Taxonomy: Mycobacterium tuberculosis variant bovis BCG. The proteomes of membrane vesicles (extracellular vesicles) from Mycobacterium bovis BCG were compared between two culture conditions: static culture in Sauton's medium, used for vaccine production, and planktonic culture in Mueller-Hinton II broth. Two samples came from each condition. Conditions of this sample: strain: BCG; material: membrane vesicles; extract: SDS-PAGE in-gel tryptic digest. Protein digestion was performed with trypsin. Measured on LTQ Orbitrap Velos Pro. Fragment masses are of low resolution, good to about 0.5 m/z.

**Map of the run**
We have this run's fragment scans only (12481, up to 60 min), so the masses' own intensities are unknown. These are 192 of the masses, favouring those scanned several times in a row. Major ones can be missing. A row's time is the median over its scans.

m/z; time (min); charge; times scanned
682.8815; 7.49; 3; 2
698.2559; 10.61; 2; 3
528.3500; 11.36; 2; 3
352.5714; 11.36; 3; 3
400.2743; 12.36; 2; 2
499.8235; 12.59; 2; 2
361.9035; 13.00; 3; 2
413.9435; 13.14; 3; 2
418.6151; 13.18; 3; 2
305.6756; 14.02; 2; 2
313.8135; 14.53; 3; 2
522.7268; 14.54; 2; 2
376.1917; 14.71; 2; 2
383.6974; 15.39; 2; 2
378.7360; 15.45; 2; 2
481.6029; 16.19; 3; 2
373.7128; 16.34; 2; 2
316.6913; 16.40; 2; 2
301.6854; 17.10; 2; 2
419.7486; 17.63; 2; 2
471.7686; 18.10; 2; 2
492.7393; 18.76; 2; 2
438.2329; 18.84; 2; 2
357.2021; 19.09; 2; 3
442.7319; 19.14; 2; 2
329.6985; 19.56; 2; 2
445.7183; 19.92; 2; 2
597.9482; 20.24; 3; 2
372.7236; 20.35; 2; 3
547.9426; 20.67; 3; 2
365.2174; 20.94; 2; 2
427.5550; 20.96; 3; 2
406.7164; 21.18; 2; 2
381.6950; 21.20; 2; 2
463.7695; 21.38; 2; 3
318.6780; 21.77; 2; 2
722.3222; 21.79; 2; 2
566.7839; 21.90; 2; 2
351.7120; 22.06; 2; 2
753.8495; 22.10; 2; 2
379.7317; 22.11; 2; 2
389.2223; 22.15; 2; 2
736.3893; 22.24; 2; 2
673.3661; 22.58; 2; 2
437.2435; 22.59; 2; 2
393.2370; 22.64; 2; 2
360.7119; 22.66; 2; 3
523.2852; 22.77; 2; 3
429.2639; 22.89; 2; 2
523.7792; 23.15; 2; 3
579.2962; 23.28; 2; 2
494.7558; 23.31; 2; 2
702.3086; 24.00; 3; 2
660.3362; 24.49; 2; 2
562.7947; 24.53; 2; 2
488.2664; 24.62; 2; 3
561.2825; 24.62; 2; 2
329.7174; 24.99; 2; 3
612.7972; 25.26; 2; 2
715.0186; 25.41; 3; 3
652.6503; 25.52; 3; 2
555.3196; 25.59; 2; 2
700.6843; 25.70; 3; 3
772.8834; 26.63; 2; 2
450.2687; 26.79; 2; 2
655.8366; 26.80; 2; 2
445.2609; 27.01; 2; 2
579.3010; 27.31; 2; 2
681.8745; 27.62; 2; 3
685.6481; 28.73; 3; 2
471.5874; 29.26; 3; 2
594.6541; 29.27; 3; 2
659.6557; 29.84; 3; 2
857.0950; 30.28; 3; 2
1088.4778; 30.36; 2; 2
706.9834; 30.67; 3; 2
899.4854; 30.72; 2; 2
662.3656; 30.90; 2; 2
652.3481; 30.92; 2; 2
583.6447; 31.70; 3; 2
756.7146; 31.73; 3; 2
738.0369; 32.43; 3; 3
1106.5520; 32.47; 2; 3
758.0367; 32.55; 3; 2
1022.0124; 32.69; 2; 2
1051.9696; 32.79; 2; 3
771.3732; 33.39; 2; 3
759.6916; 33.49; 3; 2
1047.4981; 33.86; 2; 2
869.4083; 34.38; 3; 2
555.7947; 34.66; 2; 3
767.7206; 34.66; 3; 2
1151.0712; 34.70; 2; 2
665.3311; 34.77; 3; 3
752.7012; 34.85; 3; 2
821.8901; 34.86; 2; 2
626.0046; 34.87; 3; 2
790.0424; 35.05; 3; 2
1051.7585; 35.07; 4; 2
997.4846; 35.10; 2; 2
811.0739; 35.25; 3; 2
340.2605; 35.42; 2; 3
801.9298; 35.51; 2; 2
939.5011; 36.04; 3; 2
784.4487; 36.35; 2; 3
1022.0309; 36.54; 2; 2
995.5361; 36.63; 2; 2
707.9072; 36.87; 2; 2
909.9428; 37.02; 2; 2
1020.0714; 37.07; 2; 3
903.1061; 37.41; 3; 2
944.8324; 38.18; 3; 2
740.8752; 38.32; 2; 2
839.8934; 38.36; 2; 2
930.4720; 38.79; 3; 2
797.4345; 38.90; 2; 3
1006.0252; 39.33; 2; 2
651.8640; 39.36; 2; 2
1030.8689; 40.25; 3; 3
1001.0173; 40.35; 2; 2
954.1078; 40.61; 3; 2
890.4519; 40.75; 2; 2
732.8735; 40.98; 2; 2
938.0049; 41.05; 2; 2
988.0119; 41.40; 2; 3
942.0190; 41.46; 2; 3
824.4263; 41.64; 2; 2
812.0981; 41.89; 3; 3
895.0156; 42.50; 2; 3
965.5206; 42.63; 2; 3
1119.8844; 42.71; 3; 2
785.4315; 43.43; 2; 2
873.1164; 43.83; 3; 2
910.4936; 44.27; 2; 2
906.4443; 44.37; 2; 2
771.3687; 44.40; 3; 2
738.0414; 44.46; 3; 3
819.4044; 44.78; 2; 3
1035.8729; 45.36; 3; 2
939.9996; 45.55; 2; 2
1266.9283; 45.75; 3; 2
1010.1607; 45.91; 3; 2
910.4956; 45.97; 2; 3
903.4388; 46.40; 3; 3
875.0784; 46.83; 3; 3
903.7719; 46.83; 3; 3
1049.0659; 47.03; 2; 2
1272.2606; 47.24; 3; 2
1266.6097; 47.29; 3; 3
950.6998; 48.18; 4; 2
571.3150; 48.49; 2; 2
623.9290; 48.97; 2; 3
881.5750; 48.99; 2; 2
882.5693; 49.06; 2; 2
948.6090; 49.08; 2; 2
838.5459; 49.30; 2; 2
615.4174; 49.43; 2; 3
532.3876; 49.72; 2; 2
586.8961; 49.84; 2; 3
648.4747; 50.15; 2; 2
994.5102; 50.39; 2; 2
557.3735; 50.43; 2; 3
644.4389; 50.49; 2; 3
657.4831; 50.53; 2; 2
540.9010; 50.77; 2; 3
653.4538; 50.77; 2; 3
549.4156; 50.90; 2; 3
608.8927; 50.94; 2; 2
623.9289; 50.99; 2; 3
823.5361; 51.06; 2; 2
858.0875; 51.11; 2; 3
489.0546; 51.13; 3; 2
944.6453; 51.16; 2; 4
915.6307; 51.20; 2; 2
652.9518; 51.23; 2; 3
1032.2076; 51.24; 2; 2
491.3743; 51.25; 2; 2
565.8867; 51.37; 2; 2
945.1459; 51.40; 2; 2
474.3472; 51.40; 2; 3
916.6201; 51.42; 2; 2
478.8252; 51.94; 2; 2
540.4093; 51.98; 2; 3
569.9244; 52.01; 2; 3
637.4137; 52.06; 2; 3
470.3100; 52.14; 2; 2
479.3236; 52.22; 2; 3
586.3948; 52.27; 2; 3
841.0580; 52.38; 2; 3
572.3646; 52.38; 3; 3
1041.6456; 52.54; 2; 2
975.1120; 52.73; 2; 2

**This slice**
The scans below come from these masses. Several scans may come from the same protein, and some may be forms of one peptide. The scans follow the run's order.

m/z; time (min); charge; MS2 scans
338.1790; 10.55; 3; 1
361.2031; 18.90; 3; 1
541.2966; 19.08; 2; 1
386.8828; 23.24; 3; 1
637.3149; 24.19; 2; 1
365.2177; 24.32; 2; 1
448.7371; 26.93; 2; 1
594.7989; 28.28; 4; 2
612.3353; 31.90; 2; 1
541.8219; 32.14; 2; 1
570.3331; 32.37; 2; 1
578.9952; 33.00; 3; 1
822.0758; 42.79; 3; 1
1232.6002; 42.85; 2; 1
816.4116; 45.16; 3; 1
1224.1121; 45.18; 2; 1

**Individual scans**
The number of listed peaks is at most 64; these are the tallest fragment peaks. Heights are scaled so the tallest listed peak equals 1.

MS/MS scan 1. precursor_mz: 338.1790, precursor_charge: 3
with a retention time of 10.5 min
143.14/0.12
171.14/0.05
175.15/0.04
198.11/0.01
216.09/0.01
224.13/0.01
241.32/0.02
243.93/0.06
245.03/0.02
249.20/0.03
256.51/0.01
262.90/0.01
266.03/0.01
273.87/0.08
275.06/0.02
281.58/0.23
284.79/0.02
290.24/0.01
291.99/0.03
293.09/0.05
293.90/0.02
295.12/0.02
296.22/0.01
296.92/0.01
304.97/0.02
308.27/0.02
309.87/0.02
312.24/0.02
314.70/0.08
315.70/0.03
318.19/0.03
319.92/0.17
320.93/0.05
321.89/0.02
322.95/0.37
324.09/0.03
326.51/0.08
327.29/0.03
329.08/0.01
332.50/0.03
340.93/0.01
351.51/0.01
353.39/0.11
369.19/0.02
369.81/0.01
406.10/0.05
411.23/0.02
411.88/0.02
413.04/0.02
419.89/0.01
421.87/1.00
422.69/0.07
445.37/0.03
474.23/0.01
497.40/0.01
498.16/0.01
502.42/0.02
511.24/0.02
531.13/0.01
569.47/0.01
Labelled peaks: none
Candidate peptides: no confident match

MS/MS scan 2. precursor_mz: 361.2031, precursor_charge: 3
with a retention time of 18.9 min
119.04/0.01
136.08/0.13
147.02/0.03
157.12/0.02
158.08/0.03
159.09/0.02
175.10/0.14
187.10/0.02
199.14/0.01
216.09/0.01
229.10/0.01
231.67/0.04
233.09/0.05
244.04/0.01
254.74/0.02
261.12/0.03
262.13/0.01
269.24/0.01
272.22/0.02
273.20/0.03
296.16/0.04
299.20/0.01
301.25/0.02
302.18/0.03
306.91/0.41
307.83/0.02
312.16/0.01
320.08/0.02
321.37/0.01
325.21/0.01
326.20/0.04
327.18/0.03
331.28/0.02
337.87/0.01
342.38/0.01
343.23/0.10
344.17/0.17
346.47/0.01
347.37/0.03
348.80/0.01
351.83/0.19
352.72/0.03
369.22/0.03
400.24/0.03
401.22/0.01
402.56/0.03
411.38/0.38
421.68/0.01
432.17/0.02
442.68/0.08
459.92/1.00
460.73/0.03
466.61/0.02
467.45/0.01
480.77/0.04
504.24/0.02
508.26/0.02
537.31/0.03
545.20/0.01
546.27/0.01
Labelled peaks:
y8 2+	459.92
y8 3+	306.91
y7 2+	411.38
y1	175.10
imm Y	136.08
a2	233.09
b2	261.12
y6 2+	347.37
b4 2+	273.20
y3	369.22
y5	537.31
Candidate peptides: {"YPQRPAPPR": "98%"}
From: NADH-quinone oxidoreductase subunit M (nuoM, P9WIW5)

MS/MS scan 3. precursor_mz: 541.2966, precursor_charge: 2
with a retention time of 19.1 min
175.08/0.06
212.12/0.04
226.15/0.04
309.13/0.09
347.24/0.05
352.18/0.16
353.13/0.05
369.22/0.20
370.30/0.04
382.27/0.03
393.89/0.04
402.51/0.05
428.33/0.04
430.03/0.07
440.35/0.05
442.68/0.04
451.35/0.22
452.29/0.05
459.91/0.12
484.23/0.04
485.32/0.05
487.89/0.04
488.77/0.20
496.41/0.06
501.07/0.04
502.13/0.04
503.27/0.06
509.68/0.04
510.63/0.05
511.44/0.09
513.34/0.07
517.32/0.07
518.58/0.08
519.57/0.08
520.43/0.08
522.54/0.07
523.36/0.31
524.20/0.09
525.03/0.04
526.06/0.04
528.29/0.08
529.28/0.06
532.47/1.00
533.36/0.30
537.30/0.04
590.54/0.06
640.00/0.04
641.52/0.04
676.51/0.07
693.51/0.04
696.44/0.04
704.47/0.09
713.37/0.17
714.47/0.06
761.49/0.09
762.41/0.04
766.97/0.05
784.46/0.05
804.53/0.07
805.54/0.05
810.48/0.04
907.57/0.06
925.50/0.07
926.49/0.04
The same neutral mass as scan 2, in a different charge state and at about the same time. The peaks in common include scan 2's y1, y3, y5 and y8 2+.
Labelled peaks:
prec-H2O 2+	532.47
y3	369.22
b6	713.37
y3-NH3	352.18
y8 2+	459.91
b4-NH3	528.29
y7-NH3	804.53
b6 13C	714.47
b8	907.57
y1	175.08
y4	440.35
y7-NH3 13C	805.54
y3-NH3 13C	353.13
y6	693.51
y3 13C	370.30
y5	537.30
b6-NH3	696.44
b7	810.48
Candidate peptides: {"YPQRPAPPR": "99%"}
From: NADH-quinone oxidoreductase subunit M (nuoM, P9WIW5)

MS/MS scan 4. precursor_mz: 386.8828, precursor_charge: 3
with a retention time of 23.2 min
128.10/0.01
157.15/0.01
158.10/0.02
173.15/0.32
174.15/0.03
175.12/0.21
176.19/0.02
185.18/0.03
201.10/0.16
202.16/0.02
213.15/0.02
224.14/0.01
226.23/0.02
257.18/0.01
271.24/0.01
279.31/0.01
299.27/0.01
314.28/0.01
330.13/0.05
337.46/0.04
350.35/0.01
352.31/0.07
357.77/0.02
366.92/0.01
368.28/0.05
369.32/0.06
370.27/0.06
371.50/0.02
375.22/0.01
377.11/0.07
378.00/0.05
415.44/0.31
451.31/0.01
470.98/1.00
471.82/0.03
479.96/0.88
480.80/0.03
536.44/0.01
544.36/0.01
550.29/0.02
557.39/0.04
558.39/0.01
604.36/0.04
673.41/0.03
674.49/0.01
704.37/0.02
Labelled peaks: none
Candidate peptides: not identified

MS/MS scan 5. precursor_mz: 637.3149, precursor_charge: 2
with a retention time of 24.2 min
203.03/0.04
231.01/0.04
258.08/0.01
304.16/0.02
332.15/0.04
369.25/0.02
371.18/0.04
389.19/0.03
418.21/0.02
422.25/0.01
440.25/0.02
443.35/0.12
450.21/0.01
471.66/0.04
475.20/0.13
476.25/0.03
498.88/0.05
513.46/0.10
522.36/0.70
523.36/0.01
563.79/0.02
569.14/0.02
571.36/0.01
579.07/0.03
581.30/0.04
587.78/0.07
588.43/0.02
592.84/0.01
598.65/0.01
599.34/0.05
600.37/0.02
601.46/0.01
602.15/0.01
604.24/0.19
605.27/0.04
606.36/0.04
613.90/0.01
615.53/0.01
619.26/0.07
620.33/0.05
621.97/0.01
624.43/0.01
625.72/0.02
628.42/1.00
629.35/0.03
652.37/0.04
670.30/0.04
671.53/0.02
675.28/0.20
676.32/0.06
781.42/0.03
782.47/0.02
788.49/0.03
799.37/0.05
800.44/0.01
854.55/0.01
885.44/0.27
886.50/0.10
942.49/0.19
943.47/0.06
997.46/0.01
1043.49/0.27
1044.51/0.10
Labelled peaks: none
Candidate peptides: unassigned

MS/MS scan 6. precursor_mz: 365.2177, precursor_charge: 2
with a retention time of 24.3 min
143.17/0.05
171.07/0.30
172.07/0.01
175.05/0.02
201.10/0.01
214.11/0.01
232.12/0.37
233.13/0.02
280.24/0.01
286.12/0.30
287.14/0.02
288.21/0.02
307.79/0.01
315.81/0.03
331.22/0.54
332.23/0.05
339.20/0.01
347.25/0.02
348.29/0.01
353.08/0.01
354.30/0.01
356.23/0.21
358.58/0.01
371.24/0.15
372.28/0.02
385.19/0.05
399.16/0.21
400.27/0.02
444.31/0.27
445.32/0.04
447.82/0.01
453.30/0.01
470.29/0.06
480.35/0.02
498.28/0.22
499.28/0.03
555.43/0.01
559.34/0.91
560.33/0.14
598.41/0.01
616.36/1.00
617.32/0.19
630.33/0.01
Labelled peaks:
y6	616.36
y5	559.34
y3	331.22
y2	232.12
b3	286.12
b2	171.07
y4	444.31
b5	498.28
b4	399.16
prec-H2O 2+	356.23
y6 13C	617.32
a4	371.24
y5 13C	560.33
a5	470.29
a2	143.17
y4 13C	445.32
b5 13C	499.28
b4 13C	400.27
Candidate peptides: {"IGDLVGR": "99%"}
From: NADH-quinone oxidoreductase subunit M (nuoM, P9WIW5)

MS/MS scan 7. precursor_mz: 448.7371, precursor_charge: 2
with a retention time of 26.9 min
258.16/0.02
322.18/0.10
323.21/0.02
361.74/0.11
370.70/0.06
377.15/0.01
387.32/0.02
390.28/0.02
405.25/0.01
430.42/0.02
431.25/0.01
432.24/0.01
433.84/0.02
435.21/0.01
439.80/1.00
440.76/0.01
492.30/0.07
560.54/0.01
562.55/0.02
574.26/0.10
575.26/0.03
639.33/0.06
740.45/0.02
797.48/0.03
Labelled peaks:
prec-H2O 2+	439.80
y6-H2O 2+	361.74
y4	492.30
y5	639.33
y6 2+	370.70
y7	797.48
y6	740.45
b4	405.25
Candidate peptides: {"VGTFGM(ox)LR": "98%"}
From: NADH-quinone oxidoreductase subunit M (nuoM, P9WIW5)

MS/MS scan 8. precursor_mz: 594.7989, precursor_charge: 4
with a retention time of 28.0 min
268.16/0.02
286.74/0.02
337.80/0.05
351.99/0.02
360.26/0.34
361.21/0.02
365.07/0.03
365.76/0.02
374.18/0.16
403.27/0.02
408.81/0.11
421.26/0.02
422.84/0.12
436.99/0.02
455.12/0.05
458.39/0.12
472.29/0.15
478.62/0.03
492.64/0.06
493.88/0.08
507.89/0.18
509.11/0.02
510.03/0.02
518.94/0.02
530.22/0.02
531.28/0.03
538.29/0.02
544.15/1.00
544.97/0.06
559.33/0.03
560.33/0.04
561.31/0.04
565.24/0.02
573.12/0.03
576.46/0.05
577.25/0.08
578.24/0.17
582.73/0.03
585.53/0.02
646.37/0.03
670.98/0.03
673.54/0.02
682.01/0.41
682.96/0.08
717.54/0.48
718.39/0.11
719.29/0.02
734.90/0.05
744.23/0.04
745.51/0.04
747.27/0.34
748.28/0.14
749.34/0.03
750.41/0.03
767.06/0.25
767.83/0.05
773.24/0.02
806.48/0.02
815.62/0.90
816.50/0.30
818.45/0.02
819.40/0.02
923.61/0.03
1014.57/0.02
Labelled peaks: none
Candidate peptides: unidentified

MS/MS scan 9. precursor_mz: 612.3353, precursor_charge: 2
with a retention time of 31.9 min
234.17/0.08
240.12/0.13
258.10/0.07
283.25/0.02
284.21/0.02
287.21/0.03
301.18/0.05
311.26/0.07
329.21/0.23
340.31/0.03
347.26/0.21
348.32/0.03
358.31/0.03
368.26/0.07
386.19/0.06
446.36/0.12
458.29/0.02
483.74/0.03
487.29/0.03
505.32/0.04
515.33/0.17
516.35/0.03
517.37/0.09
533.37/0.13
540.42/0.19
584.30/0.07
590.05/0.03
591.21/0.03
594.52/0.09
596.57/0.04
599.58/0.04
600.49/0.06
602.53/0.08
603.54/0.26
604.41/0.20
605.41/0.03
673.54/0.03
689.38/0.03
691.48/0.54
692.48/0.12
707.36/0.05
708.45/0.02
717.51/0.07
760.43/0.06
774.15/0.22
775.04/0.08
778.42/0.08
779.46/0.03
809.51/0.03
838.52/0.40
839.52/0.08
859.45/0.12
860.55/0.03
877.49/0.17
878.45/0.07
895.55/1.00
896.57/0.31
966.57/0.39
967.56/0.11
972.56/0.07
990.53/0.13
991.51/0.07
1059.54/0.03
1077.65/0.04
Labelled peaks:
y9	895.55
y7	691.48
y8	838.52
y10	966.57
y9 13C	896.57
prec-H2O 2+	603.54
b4	329.21
y3	347.26
y6	604.41
y11 2+	540.42
b6-H2O	515.33
b10	877.49
b3-H2O	240.12
b6	533.37
b11	990.53
y4	446.36
b10-H2O	859.45
y7 13C	692.48
y10 13C	967.56
y5	517.37
y8 13C	839.52
y2	234.17
b9	778.42
b5-H2O	368.26
b11-H2O	972.56
b3	258.10
b11 13C	991.51
b4-H2O	311.26
b9-H2O	760.43
b5	386.19
b8	707.36
a4	301.18
b12	1077.65
a6	505.32
y6 13C	605.41
b10-H2O 13C	860.55
a5	358.31
b12-H2O	1059.54
b9 13C	779.46
b6-H2O 13C	516.35
b8-H2O	689.38
b8 13C	708.45
Candidate peptides: {"GSIAGFSSAVLSK": "99%"}
From: Lysoplasmalogenase (Rv1401, P9WG51)

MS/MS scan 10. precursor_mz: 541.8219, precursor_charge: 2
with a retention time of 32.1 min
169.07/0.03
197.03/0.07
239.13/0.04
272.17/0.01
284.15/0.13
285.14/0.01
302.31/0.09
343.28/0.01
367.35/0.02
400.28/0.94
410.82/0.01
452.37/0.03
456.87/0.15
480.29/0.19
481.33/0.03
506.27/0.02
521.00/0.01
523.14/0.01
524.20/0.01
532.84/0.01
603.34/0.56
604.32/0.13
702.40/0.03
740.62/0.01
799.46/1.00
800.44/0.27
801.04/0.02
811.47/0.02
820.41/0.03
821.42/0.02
Labelled peaks:
y7	799.46
y7 2+	400.28
y5	603.34
y7 13C	800.44
b5	480.29
y8 2+	456.87
b3	284.15
y5 13C	604.32
y5 2+	302.31
b5 13C	481.33
y6	702.40
a5	452.37
b8	811.47
y4	506.27
y2	272.17
Candidate peptides: {"LGIPVPYAPR": "99%"}
From: Lysoplasmalogenase (Rv1401, P9WG51)

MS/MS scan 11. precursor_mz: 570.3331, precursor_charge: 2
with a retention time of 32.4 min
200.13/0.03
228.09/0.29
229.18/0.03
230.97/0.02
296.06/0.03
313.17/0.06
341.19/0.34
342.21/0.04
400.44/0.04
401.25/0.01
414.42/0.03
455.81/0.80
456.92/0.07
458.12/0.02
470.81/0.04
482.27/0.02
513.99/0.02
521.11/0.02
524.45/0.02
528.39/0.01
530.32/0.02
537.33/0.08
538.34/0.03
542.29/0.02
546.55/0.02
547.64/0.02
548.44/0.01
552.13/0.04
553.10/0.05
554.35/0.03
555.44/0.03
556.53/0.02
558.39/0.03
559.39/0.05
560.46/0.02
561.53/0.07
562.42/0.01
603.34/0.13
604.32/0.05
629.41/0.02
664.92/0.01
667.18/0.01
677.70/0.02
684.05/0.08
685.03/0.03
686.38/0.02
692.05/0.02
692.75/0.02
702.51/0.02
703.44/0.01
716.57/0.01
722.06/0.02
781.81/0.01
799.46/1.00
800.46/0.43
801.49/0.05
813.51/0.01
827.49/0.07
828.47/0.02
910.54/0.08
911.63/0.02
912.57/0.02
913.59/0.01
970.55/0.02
Labelled peaks:
y7	799.46
y7 13C	800.46
b3	341.19
b2	228.09
y5	603.34
b5	537.33
a3	313.17
y5 13C	604.32
a2	200.13
b5 13C	538.34
y8	912.57
y8 13C	913.59
Candidate peptides: {"(cam)-LGIPVPYAPR": "35%"}
From: Lysoplasmalogenase (Rv1401, P9WG51), if the peptide is right

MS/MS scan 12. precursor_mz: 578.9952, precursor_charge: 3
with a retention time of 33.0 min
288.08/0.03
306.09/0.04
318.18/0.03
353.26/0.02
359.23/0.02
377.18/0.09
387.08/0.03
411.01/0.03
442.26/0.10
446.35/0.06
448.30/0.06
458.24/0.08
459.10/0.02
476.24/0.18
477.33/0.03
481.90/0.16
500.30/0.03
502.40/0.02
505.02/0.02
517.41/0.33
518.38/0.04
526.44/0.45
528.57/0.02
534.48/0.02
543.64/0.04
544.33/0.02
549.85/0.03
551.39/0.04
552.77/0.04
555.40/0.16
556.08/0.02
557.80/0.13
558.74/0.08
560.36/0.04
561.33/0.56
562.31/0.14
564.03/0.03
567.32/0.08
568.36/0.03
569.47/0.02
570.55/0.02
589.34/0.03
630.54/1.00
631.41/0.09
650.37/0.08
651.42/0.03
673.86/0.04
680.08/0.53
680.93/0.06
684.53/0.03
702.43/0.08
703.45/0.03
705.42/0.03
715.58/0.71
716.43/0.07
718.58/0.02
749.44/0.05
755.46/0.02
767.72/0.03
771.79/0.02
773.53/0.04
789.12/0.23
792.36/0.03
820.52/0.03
Labelled peaks:
y13 2+	630.54
y15 2+	715.58
y5-H2O	561.33
y14 2+	680.08
y16 3+	526.44
y11 2+	517.41
y16 2+	789.12
b5	476.24
y17 3+	555.40
y10 2+	481.90
y4	442.26
b4	377.18
b7	702.43
y6	650.37
y7	749.44
b3	306.09
b7 13C	703.45
b6	589.34
y8	820.52
b3-H2O	288.08
b5 13C	477.33
y6 13C	651.42
b8-H2O	755.46
Candidate peptides: {"ASM(ox)AVLLAAAAVAHPIGR": "99%"}
From: Lysoplasmalogenase (Rv1401, P9WG51)

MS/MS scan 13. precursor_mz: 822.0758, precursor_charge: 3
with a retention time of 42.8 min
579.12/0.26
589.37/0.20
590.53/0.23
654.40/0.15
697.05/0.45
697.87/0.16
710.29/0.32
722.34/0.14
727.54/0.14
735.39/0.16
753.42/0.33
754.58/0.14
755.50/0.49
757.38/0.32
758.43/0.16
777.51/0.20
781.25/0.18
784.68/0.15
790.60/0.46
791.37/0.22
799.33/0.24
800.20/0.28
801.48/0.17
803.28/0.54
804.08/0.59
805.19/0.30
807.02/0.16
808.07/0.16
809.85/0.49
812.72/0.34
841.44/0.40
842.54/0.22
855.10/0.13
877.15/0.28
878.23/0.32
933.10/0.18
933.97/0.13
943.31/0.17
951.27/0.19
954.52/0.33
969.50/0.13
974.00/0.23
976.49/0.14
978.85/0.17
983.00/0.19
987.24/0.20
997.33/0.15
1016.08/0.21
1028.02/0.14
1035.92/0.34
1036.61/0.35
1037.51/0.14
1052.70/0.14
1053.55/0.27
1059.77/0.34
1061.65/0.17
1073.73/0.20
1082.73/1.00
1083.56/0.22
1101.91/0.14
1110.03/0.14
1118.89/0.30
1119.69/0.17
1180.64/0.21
Labelled peaks:
y21 2+	1082.73
b15 2+	755.50
b14-H2O 2+ or y13 2+	697.05
y7	841.44
y8	954.52
b7	753.42
y6	710.29
y9	1053.55
y7 13C	842.54
b7-H2O	735.39
b6	654.40
b7 13C	754.58
b20 2+	1028.02
y19 2+	976.49
b9	969.50
Candidate peptides: {"WLPDAAVESTPATAVLMMAVM(ox)DK picked at isotope +1": "80%", "WLPDAAVESTPATAVLMM(ox)AVMDK picked at isotope +1": "20%"}
These differ only in where the modification sits.
From: NADH-quinone oxidoreductase subunit M (nuoM, P9WIW5)

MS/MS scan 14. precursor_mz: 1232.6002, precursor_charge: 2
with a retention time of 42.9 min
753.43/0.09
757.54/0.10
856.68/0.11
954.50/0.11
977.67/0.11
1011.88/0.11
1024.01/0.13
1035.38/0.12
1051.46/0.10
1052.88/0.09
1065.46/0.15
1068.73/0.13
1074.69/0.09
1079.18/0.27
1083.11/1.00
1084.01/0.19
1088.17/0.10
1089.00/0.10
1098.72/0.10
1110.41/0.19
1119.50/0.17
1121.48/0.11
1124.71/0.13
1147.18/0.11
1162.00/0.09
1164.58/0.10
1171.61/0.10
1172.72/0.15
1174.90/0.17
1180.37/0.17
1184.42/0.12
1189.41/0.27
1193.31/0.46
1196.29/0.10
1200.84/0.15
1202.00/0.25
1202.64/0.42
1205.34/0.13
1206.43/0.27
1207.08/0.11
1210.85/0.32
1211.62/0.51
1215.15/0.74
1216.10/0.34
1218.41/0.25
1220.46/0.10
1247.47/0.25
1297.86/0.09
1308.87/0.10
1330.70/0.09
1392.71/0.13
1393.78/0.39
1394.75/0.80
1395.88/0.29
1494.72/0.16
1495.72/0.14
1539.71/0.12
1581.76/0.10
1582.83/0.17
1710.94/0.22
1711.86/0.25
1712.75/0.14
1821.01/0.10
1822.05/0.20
Labelled peaks:
y13	1393.78
y16 13C	1711.86
y16	1710.94
y14	1494.72
y14 13C	1495.72
b14-H2O	1392.71
y10	1124.71
y8	954.50
y15	1581.76
b12-H2O	1220.46
b7	753.43
Candidate peptides: {"WLPDAAVESTPATAVLM(ox)MAVMDK picked at isotope +1": "45%", "WLPDAAVESTPATAVLMM(ox)AVMDK picked at isotope +1": "20%", "WLPDAAVESTPATAVLMMAVM(ox)DK picked at isotope +1": "10%"}
These differ only in where the modification sits.
From: NADH-quinone oxidoreductase subunit M (nuoM, P9WIW5), if the peptide is right

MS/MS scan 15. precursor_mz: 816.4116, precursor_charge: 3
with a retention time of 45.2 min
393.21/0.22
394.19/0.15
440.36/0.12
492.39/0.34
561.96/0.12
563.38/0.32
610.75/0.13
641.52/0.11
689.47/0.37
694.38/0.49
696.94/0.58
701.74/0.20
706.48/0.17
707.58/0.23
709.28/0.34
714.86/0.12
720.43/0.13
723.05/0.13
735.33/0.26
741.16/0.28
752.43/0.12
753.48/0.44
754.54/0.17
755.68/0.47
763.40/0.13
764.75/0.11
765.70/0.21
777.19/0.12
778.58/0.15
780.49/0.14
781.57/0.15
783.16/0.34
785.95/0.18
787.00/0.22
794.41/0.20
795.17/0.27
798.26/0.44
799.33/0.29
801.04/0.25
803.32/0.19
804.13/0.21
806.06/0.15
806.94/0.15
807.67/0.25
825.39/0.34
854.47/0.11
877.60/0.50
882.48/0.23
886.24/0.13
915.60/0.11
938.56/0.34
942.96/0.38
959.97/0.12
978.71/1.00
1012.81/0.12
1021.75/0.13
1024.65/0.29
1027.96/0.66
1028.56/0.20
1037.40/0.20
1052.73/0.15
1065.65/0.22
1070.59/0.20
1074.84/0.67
Labelled peaks:
b19 2+	978.71
y21 2+	1074.84
b20 2+	1027.96
b14-H2O 2+	696.94
b17 2+	877.60
y6	694.38
b15 2+	755.68
b7	753.48
b18 2+	942.96
y13 2+	689.47
y8	938.56
y7	825.39
y4	492.39
y5	563.38
b8	882.48
y3	393.21
b10	1070.59
b7 13C	754.54
a8	854.47
Candidate peptides: {"WLPDAAVESTPATAVLMMAVMDK": "99%"}
From: NADH-quinone oxidoreductase subunit M (nuoM, P9WIW5)

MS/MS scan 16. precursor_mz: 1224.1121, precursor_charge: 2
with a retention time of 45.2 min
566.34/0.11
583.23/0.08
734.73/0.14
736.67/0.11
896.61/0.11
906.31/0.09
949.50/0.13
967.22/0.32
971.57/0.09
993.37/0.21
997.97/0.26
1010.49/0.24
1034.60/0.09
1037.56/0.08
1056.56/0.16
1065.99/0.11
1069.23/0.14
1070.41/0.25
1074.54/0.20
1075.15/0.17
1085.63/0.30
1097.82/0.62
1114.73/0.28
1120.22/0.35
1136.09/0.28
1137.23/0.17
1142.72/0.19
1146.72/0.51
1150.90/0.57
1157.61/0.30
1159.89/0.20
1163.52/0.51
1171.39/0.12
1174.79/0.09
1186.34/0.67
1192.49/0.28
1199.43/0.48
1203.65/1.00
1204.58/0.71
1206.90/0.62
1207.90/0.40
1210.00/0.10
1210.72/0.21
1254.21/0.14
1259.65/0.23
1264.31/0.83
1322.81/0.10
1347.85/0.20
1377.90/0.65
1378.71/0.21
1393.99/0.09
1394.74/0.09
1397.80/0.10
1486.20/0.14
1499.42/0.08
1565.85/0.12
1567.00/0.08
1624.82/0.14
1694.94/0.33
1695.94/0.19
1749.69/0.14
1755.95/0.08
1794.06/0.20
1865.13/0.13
Labelled peaks:
y13	1377.90
y16	1694.94
b10	1070.41
a12	1210.72
y13 13C	1378.71
y17	1794.06
y21 2+	1074.54
y16 13C	1695.94
y18	1865.13
y15	1565.85
b5	583.23
y9	1037.56
y15 13C	1567.00
Candidate peptides: {"WLPDAAVESTPATAVLMMAVMDK": "90%"}
From: NADH-quinone oxidoreductase subunit M (nuoM, P9WIW5)

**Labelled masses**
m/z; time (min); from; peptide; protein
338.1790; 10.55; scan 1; not assigned; -
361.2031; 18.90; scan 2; YPQRPAPPR; nuoM
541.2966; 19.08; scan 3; YPQRPAPPR; nuoM
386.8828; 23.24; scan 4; not assigned; -
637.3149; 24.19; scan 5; not assigned; -
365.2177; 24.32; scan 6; IGDLVGR; nuoM
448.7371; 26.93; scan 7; VGTFGM(ox)LR; nuoM
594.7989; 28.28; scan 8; not assigned; -
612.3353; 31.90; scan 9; GSIAGFSSAVLSK; Rv1401
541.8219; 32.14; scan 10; LGIPVPYAPR; Rv1401
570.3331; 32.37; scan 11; (cam)-LGIPVPYAPR (only a guess); Rv1401, if the peptide is right
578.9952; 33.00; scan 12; ASM(ox)AVLLAAAAVAHPIGR; Rv1401
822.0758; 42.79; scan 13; WLPDAAVESTPATAVLMMAVM(ox)DK picked at isotope +1 (site uncertain); nuoM
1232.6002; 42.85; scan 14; WLPDAAVESTPATAVLM(ox)MAVMDK picked at isotope +1 (only a guess); nuoM, if the peptide is right
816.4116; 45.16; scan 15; WLPDAAVESTPATAVLMMAVMDK; nuoM
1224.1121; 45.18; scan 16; WLPDAAVESTPATAVLMMAVMDK; nuoM

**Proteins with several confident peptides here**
- Scans 2, 3, 6, 7, 13, 15 and 16: 4 peptides of NADH-quinone oxidoreductase subunit M (nuoM, P9WIW5). These scans cover residues 120-128, 271-301 and 483-489 of its 553 residues. Scan 14 may belong here too.
- Scans 9, 10 and 12: 3 peptides of Lysoplasmalogenase (Rv1401, P9WG51). These scans cover residues 2-24 and 69-86 of its 261 residues. Scan 11 may belong here too.